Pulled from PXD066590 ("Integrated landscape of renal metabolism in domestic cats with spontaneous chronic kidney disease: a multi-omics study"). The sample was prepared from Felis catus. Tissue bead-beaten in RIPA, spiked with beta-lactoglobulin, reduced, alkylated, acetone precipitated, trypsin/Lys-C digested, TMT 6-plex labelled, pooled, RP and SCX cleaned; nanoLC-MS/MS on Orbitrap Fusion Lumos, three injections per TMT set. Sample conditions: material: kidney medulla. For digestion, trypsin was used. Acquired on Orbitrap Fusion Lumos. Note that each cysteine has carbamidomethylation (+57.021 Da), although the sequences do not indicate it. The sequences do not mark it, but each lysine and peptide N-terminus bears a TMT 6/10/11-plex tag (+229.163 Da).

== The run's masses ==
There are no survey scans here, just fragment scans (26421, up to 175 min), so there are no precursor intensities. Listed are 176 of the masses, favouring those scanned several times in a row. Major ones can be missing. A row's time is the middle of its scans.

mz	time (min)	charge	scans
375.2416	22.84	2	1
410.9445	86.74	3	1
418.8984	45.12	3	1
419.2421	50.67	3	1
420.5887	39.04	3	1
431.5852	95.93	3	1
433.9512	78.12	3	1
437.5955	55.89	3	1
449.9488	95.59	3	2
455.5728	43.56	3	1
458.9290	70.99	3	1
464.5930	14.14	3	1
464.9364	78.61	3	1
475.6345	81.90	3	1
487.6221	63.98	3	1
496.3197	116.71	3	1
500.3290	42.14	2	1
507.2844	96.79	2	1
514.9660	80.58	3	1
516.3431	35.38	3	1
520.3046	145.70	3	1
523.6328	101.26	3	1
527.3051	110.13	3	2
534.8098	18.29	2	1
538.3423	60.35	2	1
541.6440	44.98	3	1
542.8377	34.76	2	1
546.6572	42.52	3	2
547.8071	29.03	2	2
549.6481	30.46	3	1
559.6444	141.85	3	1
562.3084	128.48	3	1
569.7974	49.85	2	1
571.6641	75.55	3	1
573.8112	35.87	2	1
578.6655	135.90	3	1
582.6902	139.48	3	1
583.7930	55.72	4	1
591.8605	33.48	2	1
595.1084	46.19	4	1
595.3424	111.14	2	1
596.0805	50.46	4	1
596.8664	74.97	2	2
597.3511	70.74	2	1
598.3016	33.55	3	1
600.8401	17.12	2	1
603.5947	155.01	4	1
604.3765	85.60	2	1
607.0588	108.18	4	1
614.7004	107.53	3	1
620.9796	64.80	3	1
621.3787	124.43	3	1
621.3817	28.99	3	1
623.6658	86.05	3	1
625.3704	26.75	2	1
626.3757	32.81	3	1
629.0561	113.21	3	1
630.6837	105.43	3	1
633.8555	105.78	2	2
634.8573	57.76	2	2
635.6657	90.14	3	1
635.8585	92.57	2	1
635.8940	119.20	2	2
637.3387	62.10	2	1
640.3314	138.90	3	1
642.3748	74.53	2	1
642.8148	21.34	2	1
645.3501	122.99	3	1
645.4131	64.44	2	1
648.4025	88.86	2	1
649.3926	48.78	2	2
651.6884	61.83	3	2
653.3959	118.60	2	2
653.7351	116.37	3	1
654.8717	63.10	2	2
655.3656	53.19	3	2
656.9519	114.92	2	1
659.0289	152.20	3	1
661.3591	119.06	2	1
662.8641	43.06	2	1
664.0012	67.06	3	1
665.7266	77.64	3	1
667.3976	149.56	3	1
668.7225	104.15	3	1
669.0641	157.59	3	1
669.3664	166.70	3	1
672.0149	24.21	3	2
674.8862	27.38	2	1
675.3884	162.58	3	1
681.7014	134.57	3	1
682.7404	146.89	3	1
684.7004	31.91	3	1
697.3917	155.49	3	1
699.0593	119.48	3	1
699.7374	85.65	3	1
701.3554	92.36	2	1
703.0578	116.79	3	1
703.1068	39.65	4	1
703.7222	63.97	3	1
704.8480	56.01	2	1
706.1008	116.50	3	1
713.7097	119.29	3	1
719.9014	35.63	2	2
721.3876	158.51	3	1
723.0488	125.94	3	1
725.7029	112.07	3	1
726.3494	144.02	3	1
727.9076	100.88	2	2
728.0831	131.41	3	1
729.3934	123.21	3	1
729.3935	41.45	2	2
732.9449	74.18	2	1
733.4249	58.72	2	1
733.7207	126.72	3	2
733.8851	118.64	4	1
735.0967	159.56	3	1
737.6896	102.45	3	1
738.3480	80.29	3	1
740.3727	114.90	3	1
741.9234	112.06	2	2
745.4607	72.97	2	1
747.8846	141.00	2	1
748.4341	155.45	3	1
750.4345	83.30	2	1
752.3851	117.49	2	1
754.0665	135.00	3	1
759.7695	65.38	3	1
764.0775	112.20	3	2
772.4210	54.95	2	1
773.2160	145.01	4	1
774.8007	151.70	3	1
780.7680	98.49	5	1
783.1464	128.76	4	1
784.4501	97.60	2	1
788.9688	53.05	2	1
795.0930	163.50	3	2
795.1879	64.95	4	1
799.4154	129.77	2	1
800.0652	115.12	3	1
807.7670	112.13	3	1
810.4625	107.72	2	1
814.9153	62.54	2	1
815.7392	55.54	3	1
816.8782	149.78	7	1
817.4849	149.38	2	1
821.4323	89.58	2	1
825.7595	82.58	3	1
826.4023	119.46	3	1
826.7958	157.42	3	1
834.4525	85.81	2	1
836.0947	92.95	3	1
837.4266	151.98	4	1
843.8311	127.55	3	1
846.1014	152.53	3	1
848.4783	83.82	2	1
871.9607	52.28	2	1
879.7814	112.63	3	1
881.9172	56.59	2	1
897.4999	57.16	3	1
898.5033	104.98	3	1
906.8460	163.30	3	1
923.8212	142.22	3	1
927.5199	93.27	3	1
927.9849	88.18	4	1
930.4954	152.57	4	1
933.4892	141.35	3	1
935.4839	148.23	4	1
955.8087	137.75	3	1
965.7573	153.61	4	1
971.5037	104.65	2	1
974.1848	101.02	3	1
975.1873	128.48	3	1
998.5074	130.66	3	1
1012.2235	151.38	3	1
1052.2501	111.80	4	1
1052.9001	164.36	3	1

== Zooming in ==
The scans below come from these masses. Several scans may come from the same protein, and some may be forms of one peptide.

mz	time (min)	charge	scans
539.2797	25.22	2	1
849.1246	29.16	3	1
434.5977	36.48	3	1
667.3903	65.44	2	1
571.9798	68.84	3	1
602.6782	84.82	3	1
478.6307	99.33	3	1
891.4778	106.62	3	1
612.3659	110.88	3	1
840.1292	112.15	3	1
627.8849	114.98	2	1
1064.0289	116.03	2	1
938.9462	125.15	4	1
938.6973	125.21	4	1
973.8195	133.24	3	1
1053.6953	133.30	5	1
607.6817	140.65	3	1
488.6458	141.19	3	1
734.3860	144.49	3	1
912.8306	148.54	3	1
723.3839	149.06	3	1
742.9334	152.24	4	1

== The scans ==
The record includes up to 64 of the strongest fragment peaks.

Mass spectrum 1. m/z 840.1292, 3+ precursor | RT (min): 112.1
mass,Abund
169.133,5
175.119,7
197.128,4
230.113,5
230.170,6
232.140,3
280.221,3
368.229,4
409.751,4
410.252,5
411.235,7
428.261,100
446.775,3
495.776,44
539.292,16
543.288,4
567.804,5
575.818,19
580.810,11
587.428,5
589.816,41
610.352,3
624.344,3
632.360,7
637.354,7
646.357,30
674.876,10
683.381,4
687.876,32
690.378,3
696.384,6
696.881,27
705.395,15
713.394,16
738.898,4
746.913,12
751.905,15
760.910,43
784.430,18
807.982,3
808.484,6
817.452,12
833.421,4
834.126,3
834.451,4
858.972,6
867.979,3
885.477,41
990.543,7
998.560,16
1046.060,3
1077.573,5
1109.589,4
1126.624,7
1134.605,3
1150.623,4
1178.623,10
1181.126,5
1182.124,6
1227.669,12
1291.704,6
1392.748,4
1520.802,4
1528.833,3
Fragment annotation: 175.119 = y1 +R, 232.140 = y2 +G, 428.261 = y4 +PV, 543.288 = y5 +D, 713.394 = y7 +GL, 784.430 = y8 +A, 885.477 = y9 +T, 998.560 = y10 +I, 1126.624 = y11 +Q, 1227.669 = y12 +T, 1528.833 = y15 +STL, 587.428 = b1 +K, 409.751 = b3^2+ +AC, 990.543 = b5 +GD, 495.776 = b5^2+, 1077.573 = b6 +S, 539.292 = b6^2+, 1178.623 = b7 +T, 589.816 = b7^2+, 1291.704 = b8 +L, 646.357 = b8^2+, 1392.748 = b9 +T, 696.881 = b9^2+, 1520.802 = b10 +Q, 760.910 = b10^2+, 817.452 = b11^2+ +I, 867.979 = b12^2+ +T, 1046.060 = b16^2+, 410.252 = y4-H2O, 411.235 = y4-NH3, 1109.589 = y11-NH3, 580.810 = b7-H2O^2+, 637.354 = b8-H2O^2+, 687.876 = b9-H2O^2+, 751.905 = b10-H2O^2+, 858.972 = b12-H2O^2+, 1150.623 = a7, 834.126 = prec-H2O^3+, 834.451 = prec-NH3^3+, 169.133 = PV-CO internal, 197.128 = PV internal, 230.113 = TQ internal, 230.170 = tag ion
First choice: KACGDSTLTQITAGLDPVGR
Confidence in the match: 0.99

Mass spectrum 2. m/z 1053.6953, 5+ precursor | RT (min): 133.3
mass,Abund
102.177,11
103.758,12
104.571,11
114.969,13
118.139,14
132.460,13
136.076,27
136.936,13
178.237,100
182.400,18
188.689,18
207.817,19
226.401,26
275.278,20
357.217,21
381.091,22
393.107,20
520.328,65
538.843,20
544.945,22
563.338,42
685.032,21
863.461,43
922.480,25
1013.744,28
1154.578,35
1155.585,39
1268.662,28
Fragment annotation: 520.328 = y3 +GSK, 922.480 = y6 +CEI, 563.338 = b3 +GYI, 863.461 = b5 +WN, 1154.578 = b8 +YGA, 136.076 = immonium Y, 1155.585 = b8 iso1
First choice: GYIWNYGAIPQTWEDPGHNDKHTGCCGDNDPIDVCEIGSK with an M+1 precursor
Confidence in the match: 0.30
Next best: GYIWNYGAIPQTWEDPGHNDKHTGCCGDN[Deamidated]DPIDVCEIGSK (prob. 0.15); GYIWNYGAIPQTWEDPGHN[Deamidated]DKHTGCCGDNDPIDVCEIGSK (prob. 0.10); other (prob. 0.45)

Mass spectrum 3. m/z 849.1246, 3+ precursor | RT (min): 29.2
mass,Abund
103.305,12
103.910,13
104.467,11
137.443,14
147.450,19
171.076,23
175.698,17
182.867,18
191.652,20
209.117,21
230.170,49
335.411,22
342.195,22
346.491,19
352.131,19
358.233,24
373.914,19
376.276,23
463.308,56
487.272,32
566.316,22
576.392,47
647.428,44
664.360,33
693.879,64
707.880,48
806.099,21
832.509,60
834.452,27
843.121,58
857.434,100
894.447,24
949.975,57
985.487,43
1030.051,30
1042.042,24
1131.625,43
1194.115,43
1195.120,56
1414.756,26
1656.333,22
Fragment annotation: 376.276 = y1 +K, 463.308 = y2 +S, 576.392 = y3 +L, 647.428 = y4 +A, 832.509 = y6 +GQ, 1131.625 = y9 +PSD, 566.316 = y9^2+, 1030.051 = y18^2+, 358.233 = b1 +Q, 487.272 = b2 +E, 664.360 = b10^2+, 1414.756 = b11 +S, 707.880 = b11^2+, 857.434 = b14^2+ +PSD, 949.975 = b16^2+ +GQ, 985.487 = b17^2+ +A, 1042.042 = b18^2+ +L, 843.121 = prec-H2O^3+, 230.170 = tag ion
First choice: QEVRPSVTNSSPSDGQALSK
Confidence in the match: 0.90

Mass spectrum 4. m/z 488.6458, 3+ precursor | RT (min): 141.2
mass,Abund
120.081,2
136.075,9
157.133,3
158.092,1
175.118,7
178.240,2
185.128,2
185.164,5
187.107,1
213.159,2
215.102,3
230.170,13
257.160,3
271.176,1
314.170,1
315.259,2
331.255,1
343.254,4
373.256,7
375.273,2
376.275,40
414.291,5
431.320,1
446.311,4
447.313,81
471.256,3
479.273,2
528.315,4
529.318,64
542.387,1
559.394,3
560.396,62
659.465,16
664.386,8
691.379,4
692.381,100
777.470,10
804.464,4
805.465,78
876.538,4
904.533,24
Fragment annotation: 376.275 = y1 +K, 447.313 = y2 +A, 560.396 = y3 +L, 659.465 = y4 +V, 343.254 = b1 +L, 414.291 = b2 +A, 529.318 = b3 +D, 692.381 = b4 +Y, 805.465 = b5 +L, 904.533 = b6 +V, 542.387 = y3-H2O, 315.259 = a1, 664.386 = a4, 777.470 = a5, 876.538 = a6, 157.133 = LA-CO internal, 185.128 = LA internal, 185.164 = LV-CO internal, 213.159 = LV internal, 136.075 = immonium Y, 230.170 = tag ion
First choice: LADYLVLAK
Confidence in the match: 0.99

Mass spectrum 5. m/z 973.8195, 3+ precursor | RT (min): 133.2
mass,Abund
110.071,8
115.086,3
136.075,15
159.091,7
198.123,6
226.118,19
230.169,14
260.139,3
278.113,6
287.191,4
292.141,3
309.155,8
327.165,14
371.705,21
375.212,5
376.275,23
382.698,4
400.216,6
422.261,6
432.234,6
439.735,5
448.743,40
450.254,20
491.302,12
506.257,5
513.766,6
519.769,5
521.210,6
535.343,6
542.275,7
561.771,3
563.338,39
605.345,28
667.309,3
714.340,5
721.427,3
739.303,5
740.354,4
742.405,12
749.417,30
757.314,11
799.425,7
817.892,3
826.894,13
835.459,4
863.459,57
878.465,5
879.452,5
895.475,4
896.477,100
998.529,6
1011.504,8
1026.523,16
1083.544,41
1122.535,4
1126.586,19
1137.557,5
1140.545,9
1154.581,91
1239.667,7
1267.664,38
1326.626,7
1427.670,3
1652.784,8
Fragment annotation: 376.275 = y1 +K, 491.302 = y2 +D, 605.345 = y3 +N, 742.405 = y4 +H, 371.705 = y4^2+, 799.425 = y5 +G, 400.216 = y5^2+, 896.477 = y6 +P, 448.743 = y6^2+, 1011.504 = y7 +D, 506.257 = y7^2+, 1140.545 = y8 +E, 1326.626 = y9 +W, 1427.670 = y10 +T, 714.340 = y10^2+, 1652.784 = y12 +PQ, 826.894 = y12^2+, 287.191 = b1 +G, 450.254 = b2 +Y, 563.338 = b3 +I, 749.417 = b4 +W, 863.459 = b5 +N, 1026.523 = b6 +Y, 1083.544 = b7 +G, 1154.581 = b8 +A, 1267.664 = b9 +I, 878.465 = y6-H2O, 879.452 = y6-NH3, 439.735 = y6-H2O^2+, 1122.535 = y8-H2O, 561.771 = y8-H2O^2+, 817.892 = y12-H2O^2+, 1137.557 = b8-NH3, 422.261 = a2, 535.343 = a3, 721.427 = a4, 835.459 = a5, 998.529 = a6, 1126.586 = a8, 1239.667 = a9, 198.123 = PQ-CO internal, 226.118 = PQ internal, 278.113 = NY internal, 292.141 = PGH internal, 309.155 = PQT-H2O internal, 327.165 = PQT internal, 521.210 = WNYG internal, 757.314 = PQTWED internal, 110.071 = immonium H, 136.075 = immonium Y, 159.091 = immonium W, 230.169 = tag ion
First choice: GYIWNYGAIPQTWEDPGHNDK
Confidence in the match: 0.99

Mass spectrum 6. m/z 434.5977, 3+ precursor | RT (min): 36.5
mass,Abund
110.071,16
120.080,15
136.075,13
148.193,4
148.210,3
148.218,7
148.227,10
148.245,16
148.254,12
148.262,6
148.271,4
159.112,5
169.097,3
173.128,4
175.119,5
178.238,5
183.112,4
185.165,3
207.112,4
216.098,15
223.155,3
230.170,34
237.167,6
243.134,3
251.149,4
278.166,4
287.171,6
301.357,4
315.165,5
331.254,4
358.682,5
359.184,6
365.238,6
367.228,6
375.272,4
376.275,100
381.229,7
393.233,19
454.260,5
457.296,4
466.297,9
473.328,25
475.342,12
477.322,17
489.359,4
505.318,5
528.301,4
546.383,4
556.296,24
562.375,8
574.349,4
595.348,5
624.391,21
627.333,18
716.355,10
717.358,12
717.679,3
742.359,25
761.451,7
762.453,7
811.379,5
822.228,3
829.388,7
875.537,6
Fragment annotation: -
First choice: no peptide assigned

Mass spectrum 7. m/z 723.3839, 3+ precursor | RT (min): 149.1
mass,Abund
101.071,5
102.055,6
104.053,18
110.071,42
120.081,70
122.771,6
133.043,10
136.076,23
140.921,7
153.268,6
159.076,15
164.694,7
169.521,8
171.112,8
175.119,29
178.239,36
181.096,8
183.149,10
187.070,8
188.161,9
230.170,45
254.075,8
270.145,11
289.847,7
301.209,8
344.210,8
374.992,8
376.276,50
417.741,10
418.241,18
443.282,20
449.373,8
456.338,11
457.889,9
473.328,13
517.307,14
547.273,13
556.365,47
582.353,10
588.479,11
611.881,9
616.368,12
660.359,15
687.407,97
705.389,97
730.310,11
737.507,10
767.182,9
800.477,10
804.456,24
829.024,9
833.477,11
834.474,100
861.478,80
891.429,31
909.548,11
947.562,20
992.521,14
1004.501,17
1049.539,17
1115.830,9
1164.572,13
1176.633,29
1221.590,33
Fragment annotation: 175.119 = y1 +R, 418.241 = y4 +TAA, 517.307 = y5 +V, 705.389 = y7 +ST, 804.456 = y8 +V, 861.478 = y9 +G, 992.521 = y10 +M, 1049.539 = y11 +G, 1164.572 = y12 +D, 1221.590 = y13 +G, 344.210 = b1 +N, 443.282 = b2 +V, 556.365 = b3 +I, 687.407 = b4 +M, 834.474 = b5 +F, 947.562 = b6 +L, 1176.633 = b9 +GDG, 171.112 = LG internal, 104.053 = immonium M, 120.081 = immonium F, 230.170 = tag ion
First choice: NVIMFLGDGMGVSTVTAAR
Confidence in the match: 0.99

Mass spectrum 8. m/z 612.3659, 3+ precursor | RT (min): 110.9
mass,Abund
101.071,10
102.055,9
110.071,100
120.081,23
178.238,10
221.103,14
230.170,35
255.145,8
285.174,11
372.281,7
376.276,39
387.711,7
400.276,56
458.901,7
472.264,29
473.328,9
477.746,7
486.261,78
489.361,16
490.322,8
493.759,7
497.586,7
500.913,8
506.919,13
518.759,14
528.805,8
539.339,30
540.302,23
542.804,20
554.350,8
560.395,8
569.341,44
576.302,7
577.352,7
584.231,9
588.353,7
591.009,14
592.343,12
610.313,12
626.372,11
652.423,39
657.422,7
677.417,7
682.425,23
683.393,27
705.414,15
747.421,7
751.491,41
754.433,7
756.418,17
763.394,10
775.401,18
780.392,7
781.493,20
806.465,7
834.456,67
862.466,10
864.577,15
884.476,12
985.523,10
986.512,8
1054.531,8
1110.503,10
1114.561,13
Fragment annotation: 376.276 = y1 +K, 539.339 = y2 +Y, 652.423 = y3 +I, 751.491 = y4 +V, 864.577 = y5 +L, 490.322 = b2 +LF, 577.352 = b3 +S, 705.414 = b4 +Q, 834.456 = b5 +E, 486.261 = b6^2+ +H, 542.804 = b7^2+ +L, 592.343 = b8^2+ +V, 477.746 = b6-NH3^2+, 677.417 = a4, 806.465 = a5, 101.071 = immonium Q, 102.055 = immonium E, 110.071 = immonium H, 120.081 = immonium F, 230.170 = tag ion
First choice: LFSQEHLVIYK
Confidence in the match: 0.99

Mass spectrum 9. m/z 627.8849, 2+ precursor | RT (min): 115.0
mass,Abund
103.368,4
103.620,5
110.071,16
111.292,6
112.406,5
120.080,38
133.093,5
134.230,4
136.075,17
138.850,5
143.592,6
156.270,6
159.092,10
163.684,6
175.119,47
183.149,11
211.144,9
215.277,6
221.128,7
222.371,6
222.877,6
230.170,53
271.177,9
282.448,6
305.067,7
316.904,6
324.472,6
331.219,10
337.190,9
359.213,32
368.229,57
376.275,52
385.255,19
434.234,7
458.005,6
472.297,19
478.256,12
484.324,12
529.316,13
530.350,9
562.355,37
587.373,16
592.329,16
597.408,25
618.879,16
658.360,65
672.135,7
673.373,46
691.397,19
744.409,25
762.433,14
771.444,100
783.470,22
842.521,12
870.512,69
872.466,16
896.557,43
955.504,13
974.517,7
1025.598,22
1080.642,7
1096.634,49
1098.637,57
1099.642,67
Fragment annotation: 175.119 = y1 +R, 385.255 = y3 +PL, 484.324 = y4 +V, 597.408 = y5 +L, 783.470 = y7 +GE, 896.557 = y8 +L, 359.213 = b1 +E, 472.297 = b2 +L, 529.316 = b3 +G, 658.360 = b4 +E, 771.444 = b5 +L, 870.512 = b6 +V, 1080.642 = b8 +PL, 271.177 = y2-NH3, 368.229 = y3-NH3, 331.219 = a1, 842.521 = a6, 618.879 = prec-H2O^2+, 183.149 = PL-CO internal, 211.144 = PL internal, 230.170 = tag ion
First choice: ELGELVPLR
Confidence in the match: 0.99
Likely interfering peptide: VTQDAQTFAEWK (3+, m/z 628.01): 376.275 = y1, 562.355 = y2, 673.373 = b4, 691.397 = y3, 744.409 = b5, 762.433 = y4, 872.466 = b6

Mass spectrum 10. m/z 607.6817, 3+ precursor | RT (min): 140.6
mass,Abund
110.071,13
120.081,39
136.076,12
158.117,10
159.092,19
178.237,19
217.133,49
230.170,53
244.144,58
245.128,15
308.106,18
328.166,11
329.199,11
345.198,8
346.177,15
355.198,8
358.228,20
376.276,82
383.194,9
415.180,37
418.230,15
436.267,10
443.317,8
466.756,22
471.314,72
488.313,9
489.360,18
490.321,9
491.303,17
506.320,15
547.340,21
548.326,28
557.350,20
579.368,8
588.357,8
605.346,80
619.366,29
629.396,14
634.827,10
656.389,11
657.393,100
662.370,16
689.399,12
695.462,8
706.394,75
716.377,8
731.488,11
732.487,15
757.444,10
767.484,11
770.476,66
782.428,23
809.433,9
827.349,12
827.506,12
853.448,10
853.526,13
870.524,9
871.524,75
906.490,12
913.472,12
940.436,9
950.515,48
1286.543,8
Fragment annotation: 376.276 = y1 +K, 491.303 = y2 +D, 548.326 = y3 +G, 605.346 = y4 +G, 706.394 = y5 +T, 950.515 = y7 +PF, 358.228 = b1 +Q, 471.314 = b2 +L, 657.393 = b3 +W, 770.476 = b4 +I, 871.524 = b5 +T, 418.230 = y6-H2O^2+, 466.756 = y7-H2O^2+, 443.317 = a2, 629.396 = a3, 217.133 = PF-CO internal, 245.128 = PF internal, 328.166 = TPF-H2O internal, 346.177 = TPF internal, 120.081 = immonium F, 159.092 = immonium W, 230.170 = tag ion
First choice: QLWITPFTGGDK
Confidence in the match: 0.99

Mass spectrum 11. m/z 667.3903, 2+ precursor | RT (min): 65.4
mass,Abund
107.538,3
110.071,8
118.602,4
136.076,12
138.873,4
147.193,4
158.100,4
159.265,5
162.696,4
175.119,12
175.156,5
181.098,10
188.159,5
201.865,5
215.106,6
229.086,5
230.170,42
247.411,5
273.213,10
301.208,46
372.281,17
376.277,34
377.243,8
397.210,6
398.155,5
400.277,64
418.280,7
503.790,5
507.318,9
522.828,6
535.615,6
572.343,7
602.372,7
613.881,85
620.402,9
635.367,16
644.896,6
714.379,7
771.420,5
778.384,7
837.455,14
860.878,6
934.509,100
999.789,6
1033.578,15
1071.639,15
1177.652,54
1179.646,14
Fragment annotation: 376.277 = y1 +K, 507.318 = y2 +M, 620.402 = y3 +L, 837.455 = y5 +GC, 934.509 = y6 +P, 1033.578 = y7 +V, 301.208 = b1 +A, 400.277 = b2 +V, 714.379 = b5 +PGC, 273.213 = a1, 372.281 = a2, 230.170 = tag ion
First choice: AVPGCLMK
Confidence in the match: 0.99

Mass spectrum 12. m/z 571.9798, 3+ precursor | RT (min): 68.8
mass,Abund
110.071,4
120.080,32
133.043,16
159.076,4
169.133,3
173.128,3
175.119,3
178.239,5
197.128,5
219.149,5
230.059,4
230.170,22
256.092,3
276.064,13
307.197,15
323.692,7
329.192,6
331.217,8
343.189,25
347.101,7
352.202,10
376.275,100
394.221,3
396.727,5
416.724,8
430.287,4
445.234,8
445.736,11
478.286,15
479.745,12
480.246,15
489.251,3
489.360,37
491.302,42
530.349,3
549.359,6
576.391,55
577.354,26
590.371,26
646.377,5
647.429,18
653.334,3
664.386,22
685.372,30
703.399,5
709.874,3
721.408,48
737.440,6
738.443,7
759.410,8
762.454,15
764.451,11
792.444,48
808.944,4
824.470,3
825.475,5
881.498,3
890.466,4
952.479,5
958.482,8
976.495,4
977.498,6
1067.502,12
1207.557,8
Fragment annotation: 376.275 = y1 +K, 489.360 = y2 +I, 576.391 = y3 +S, 647.429 = y4 +A, 762.454 = y5 +D, 331.217 = b1 +T, 478.286 = b2 +F, 577.354 = b3 +V, 664.386 = b4 +S, 721.408 = b5 +G, 792.444 = b6 +A, 952.479 = b7 +C, 1067.502 = b8 +D, 976.495 = y7-NH3, 646.377 = b4-H2O, 703.399 = b5-H2O, 1207.557 = b10-H2O, 549.359 = a3, 764.451 = a6, 159.076 = AS internal, 276.064 = CD internal, 347.101 = ACD internal, 120.080 = immonium F, 133.043 = immonium C(cam), 230.170 = tag ion
First choice: TFVSGACDASIK
Confidence in the match: 0.99

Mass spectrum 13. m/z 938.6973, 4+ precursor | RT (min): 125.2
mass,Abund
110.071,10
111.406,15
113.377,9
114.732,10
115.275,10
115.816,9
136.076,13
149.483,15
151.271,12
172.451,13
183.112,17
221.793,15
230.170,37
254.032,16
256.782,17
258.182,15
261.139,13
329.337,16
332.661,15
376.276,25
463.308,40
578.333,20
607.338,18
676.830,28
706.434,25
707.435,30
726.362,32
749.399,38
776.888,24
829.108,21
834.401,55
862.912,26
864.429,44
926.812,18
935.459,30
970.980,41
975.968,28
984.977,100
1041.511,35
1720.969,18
Fragment annotation: 376.276 = y1 +K, 463.308 = y2 +S, 578.333 = y3 +D, 749.399 = y5 +GN, 676.830 = b10^2+, 726.362 = b11^2+ +V, 776.888 = b12^2+ +T, 834.401 = b13^2+ +N[Deamidated], 862.912 = b14^2+ +G, 984.977 = b16^2+ +PF, 1041.511 = b17^2+ +I, 975.968 = b16-H2O^2+, 230.170 = tag ion
First choice: RGSDELFSACVTN[Deamidated]GPFIMSSNSASAANGNDSK with an M+1 precursor
Confidence in the match: 0.70
Next best: RGSDELFSACVTNGPFIMSSNSASAAN[Deamidated]GNDSK with an M+1 precursor (prob. 0.15)

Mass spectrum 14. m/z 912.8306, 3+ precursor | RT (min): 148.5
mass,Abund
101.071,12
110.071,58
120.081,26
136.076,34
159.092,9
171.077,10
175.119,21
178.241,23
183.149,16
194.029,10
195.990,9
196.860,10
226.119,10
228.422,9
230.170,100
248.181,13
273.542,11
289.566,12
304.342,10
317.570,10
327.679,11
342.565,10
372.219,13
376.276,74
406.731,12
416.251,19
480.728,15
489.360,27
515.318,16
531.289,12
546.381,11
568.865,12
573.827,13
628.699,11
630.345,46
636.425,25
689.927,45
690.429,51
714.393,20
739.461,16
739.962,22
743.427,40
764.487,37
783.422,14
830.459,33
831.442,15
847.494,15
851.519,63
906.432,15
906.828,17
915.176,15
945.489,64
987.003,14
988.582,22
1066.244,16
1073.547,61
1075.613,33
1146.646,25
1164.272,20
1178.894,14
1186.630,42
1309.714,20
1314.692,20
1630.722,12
Fragment annotation: 376.276 = y1 +K, 489.360 = y2 +I, 636.425 = y3 +F, 764.487 = y4 +Q, 851.519 = y5 +S, 988.582 = y6 +H, 1075.613 = y7 +S, 1146.646 = y8 +A, 573.827 = y8^2+, 1309.714 = y9 +Y, 416.251 = b1 +W, 515.318 = b2 +V, 630.345 = b3 +D, 743.427 = b4 +I, 830.459 = b5 +S, 945.489 = b6 +D, 1073.547 = b7 +Q, 1186.630 = b8 +L, 1314.692 = b9 +Q, 987.003 = b15^2+, 906.828 = prec-H2O^3+, 101.071 = immonium Q, 110.071 = immonium H, 120.081 = immonium F, 136.076 = immonium Y, 159.092 = immonium W, 230.170 = tag ion
First choice: WVDISDQLQLYASHSQFIK
Confidence in the match: 0.99

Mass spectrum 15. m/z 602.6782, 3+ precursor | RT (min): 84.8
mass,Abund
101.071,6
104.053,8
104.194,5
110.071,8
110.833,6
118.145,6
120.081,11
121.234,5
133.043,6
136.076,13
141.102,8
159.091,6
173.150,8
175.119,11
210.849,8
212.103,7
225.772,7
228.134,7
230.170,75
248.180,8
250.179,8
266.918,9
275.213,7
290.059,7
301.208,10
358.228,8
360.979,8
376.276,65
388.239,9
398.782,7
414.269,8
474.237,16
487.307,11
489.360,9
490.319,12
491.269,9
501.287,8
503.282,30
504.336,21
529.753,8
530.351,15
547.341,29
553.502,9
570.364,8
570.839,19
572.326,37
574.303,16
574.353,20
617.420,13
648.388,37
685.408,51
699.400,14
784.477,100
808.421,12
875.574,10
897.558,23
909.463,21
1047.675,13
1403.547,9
Fragment annotation: 376.276 = y1 +K, 490.319 = y2 +N, 547.341 = y3 +G, 648.388 = y4 +T, 808.421 = y5 +C, 909.463 = y6 +T, 358.228 = b1 +Q, 572.326 = b3 +VD, 685.408 = b4 +I, 784.477 = b5 +V, 897.558 = b6 +I, 474.237 = VITC internal, 101.071 = immonium Q, 133.043 = immonium C(cam), 230.170 = tag ion
First choice: QVDIVITCTGNK
Confidence in the match: 0.99

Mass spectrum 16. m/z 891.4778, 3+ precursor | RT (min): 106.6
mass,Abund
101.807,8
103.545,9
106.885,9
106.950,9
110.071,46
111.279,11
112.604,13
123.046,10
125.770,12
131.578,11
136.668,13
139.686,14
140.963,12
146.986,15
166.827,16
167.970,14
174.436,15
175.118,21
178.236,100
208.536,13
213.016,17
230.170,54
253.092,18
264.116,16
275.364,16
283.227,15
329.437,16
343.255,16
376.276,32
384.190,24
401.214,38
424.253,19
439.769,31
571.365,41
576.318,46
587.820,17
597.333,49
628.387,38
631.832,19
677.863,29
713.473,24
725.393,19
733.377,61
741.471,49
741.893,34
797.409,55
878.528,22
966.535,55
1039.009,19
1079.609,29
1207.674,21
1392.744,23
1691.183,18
Fragment annotation: 175.118 = y1 +R, 401.214 = y3 +PE, 597.333 = y5 +PV, 725.393 = y6 +Q, 966.535 = y8 +LQ, 1079.609 = y9 +I, 1207.674 = y10 +Q, 1392.744 = y12 +GQ, 343.255 = b1 +I, 571.365 = b3 +ID, 628.387 = b4 +G, 741.471 = b5 +I, 878.528 = b6 +H, 439.769 = b6^2+, 576.318 = b9^2+ +GTD, 733.377 = b12^2+ +EGQ, 797.409 = b13^2+ +Q, 384.190 = y3-NH3, 631.832 = b10-H2O^2+, 713.473 = a5, 110.071 = immonium H, 230.170 = tag ion
First choice: IIDGIHGTDEGQQILQQPVPER
Confidence in the match: 0.99

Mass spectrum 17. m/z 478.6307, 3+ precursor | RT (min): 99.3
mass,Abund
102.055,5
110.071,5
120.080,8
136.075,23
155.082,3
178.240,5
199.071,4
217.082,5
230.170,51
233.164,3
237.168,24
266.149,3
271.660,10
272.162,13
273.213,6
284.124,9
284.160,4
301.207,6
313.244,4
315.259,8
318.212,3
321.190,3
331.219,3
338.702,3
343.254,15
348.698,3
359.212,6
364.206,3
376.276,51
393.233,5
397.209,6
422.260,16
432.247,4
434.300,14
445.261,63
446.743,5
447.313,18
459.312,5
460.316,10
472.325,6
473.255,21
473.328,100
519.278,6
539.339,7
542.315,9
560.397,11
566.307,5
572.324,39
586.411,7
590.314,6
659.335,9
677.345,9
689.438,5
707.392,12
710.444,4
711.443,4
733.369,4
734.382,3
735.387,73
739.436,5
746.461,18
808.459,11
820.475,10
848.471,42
Fragment annotation: 376.276 = y1 +K, 473.328 = y2 +P, 237.168 = y2^2+, 586.411 = y3 +L, 473.255 = b2 +QD, 572.324 = b3 +V, 735.387 = b4 +Y, 848.471 = b5 +L, 445.261 = a2, 707.392 = a4, 820.475 = a5, 136.075 = immonium Y, 230.170 = tag ion
First choice: QDVYLLPK
Confidence in the match: 0.99

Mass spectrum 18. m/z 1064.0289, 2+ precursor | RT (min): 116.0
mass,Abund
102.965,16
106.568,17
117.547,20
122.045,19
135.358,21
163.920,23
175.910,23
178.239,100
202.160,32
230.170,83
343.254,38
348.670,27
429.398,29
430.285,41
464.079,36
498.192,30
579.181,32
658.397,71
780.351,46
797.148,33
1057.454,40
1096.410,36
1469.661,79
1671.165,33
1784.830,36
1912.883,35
Fragment annotation: 780.351 = y6, 1057.454 = y8 +YN, 1469.661 = y12, 343.254 = b1 +L, 430.285 = b2 +S, 658.397 = b4 +LD, 230.170 = tag ion
First choice: LSLDGQNIYNACCTLR
Confidence in the match: 0.90

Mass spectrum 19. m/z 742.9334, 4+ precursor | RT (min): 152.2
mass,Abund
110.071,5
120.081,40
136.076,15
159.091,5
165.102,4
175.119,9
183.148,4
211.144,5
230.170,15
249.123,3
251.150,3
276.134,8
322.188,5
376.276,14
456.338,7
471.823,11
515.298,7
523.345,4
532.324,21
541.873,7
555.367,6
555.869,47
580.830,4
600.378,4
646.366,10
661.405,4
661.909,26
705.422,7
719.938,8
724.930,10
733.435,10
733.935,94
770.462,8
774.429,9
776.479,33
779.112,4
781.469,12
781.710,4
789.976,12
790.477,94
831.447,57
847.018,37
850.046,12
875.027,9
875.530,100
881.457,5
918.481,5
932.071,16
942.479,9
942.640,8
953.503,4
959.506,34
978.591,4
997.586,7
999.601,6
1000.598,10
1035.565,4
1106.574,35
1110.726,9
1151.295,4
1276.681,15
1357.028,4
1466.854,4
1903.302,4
Fragment annotation: 175.119 = y1 +R, 322.188 = y2 +F, 532.324 = y4 +PL, 646.366 = y5 +N, 774.429 = y6 +Q, 831.447 = y7 +G, 959.506 = y8 +Q, 1106.574 = y9 +F, 1276.681 = y11 +GL, 456.338 = b2 +II, 942.640 = b4 +KE, 471.823 = b4^2+, 1110.726 = b6 +PA, 555.869 = b6^2+, 661.909 = b8^2+ +PD, 705.422 = b9^2+ +S, 1466.854 = b10 +G, 733.935 = b10^2+, 790.477 = b11^2+ +L, 847.018 = b12^2+ +L, 875.530 = b13^2+ +G, 932.071 = b14^2+ +L, 515.298 = y4-NH3, 942.479 = y8-NH3, 724.930 = b10-H2O^2+, 781.469 = b11-H2O^2+, 183.148 = PL-CO internal, 211.144 = PL internal, 276.134 = FQ internal, 120.081 = immonium F, 230.170 = tag ion
First choice: IIKEPAPDSGLLGLFQGQNPLFR
Confidence in the match: 0.99

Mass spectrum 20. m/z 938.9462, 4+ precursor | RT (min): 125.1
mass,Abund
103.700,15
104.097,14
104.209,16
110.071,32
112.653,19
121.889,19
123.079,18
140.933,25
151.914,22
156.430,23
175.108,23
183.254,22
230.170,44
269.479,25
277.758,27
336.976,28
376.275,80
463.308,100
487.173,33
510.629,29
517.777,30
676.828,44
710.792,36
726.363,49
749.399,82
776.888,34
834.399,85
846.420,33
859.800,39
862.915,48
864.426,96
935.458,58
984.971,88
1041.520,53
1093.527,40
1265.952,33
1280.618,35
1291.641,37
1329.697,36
Fragment annotation: 376.275 = y1 +K, 463.308 = y2 +S, 749.399 = y5 +GND, 517.777 = b7^2+, 676.828 = b10^2+ +SAC, 726.363 = b11^2+ +V, 776.888 = b12^2+ +T, 834.399 = b13^2+ +N[Deamidated], 862.915 = b14^2+ +G, 984.971 = b16^2+ +PF, 1041.520 = b17^2+ +I, 846.420 = y6-NH3, 230.170 = tag ion
First choice: RGSDELFSACVTN[Deamidated]GPFIMSSNSASAANGNDSK with an M+2 precursor
Confidence in the match: 0.80
Next best: RGSDELFSACVTNGPFIMSSNSASAAN[Deamidated]GNDSK with an M+2 precursor (prob. 0.10)

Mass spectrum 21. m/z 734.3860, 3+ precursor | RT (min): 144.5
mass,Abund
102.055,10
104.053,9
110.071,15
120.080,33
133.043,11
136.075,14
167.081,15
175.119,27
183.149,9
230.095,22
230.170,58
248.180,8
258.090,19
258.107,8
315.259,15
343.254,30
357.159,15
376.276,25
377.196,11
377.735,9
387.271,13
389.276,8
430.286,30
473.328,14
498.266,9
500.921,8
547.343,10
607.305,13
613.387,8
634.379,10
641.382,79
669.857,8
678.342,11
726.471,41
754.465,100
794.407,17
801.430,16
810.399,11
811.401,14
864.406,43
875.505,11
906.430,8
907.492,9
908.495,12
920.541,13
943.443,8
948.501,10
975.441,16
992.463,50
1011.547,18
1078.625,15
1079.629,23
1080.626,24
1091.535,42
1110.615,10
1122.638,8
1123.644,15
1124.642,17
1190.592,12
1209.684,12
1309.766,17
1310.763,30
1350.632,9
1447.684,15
Fragment annotation: 175.119 = y1 +R, 377.196 = y3 +MA, 607.305 = y5 +MV, 678.342 = y6 +A, 864.406 = y8 +EG, 992.463 = y9 +Q, 1091.535 = y10 +V, 1190.592 = y11 +V, 1350.632 = y12 +C, 1447.684 = y13 +P, 343.254 = b1 +I, 430.286 = b2 +S, 641.382 = b4 +PN, 754.465 = b5 +L, 1011.547 = b7 +PC, 1110.615 = b8 +V, 1209.684 = b9 +V, 975.441 = y9-NH3, 315.259 = a1, 613.387 = a4, 726.471 = a5, 230.095 = PC-CO internal, 258.090 = PC internal, 258.107 = QE internal, 357.159 = PCV internal, 102.055 = immonium E, 104.053 = immonium M, 133.043 = immonium C(cam), 230.170 = tag ion
First choice: ISPNLPCVVQEGAMVMAR
Confidence in the match: 0.99

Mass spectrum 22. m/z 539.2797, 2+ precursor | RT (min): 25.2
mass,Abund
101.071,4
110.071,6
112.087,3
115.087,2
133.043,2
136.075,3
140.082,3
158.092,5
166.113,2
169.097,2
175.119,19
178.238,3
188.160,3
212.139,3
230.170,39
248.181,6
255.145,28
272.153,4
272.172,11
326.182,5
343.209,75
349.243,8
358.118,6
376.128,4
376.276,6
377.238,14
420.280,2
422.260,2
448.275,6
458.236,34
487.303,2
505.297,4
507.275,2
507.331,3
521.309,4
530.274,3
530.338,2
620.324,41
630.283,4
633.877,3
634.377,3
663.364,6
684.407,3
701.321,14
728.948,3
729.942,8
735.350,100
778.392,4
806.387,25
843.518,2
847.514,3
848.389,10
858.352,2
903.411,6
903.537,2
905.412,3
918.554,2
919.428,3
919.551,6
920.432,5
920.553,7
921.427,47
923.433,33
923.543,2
Fragment annotation: 175.119 = y1 +R, 272.172 = y2 +P, 458.236 = y4 +EG, 701.321 = y7 +DGA, 377.238 = b1 +F, 620.324 = b4 +DGA, 806.387 = b6 +EG, 158.092 = y1-NH3, 255.145 = y2-NH3, 349.243 = a1, 778.392 = a6, 530.274 = prec-H2O^2+, 112.087 = immonium R-NH3, 230.170 = tag ion
First choice: FDGAEGPR
Confidence in the match: 0.90

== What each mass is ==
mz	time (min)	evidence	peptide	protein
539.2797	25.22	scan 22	FDGAEGPR	LARP1
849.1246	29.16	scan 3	QEVRPSVTNSSPSDGQALSK	ACSBG1
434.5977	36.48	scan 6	no label	-
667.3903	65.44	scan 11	AVPGCLMK	ACSBG1
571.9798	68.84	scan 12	TFVSGACDASIK	GNB2
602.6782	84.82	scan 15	QVDIVITCTGNK	AHCYL2
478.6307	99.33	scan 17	QDVYLLPK	AHCYL2
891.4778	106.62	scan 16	IIDGIHGTDEGQQILQQPVPER	NUMA1
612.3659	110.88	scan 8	LFSQEHLVIYK	NUDT9
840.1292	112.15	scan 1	KACGDSTLTQITAGLDPVGR	GNB2
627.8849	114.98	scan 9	ELGELVPLR	NUMA1
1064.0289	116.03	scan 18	LSLDGQNIYNACCTLR	PTBP1
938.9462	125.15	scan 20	RGSDELFSACVTN[Deamidated]GPFIMSSNSASAANGNDSK with an M+2 precursor (uncertain)	PTBP1
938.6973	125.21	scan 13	RGSDELFSACVTN[Deamidated]GPFIMSSNSASAANGNDSK with an M+1 precursor (uncertain)	PTBP1
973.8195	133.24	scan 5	GYIWNYGAIPQTWEDPGHNDK	PPA1
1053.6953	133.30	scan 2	GYIWNYGAIPQTWEDPGHNDKHTGCCGDNDPIDVCEIGSK with an M+1 precursor (only a guess)	PPA1, if the peptide is right
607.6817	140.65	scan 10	QLWITPFTGGDK	ACADS
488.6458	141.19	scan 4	LADYLVLAK	ACSBG1
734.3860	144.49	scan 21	ISPNLPCVVQEGAMVMAR	PYCR3
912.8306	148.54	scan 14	WVDISDQLQLYASHSQFIK	NUDT9
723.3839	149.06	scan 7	NVIMFLGDGMGVSTVTAAR	ALPL
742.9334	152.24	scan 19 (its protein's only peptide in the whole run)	IIKEPAPDSGLLGLFQGQNPLFR	Isochorismatase domain containing 2 (A0ABI7ZZG6) (rests on one peptide)

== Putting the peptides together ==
- Scans 1 and 12: 2 peptides of G protein subunit beta 2 (GNB2, A0ABI7W8Z7). These scans cover residues 23-42 and 198-209 of its 336 residues.
- Scans 3, 4 and 11: 3 peptides of Long-chain-fatty-acid--CoA ligase ACSBG1 (ACSBG1, A0ABI7Z3X1). These scans cover residues 103-122, 495-503 and 567-574 of its 792 residues.
- Scans 8 and 14: 2 peptides of Nudix hydrolase domain-containing protein (NUDT9, A0ABI7YR93). These scans cover residues 256-266 and 311-329 of its 350 residues.
- Scans 9 and 16: 2 peptides of Nuclear mitotic apparatus protein 1 N-terminal hook domain-containing protein (NUMA1, A0ABI8A9V2). These scans cover residues 39-60 and 1415-1423 of its 2124 residues.
- Scans 13, 18 and 20: 2 peptides of Polypyrimidine tract-binding protein 1 (PTBP1, A0ABI8A5M5). These scans cover residues 14-45 and 239-254 of its 557 residues.
- Scans 15 and 17: 2 peptides of S-adenosyl-L-homocysteine hydrolase NAD binding domain-containing protein (AHCYL2, A0ABI7WU73). These scans cover residues 345-356 and 458-465 of its 509 residues.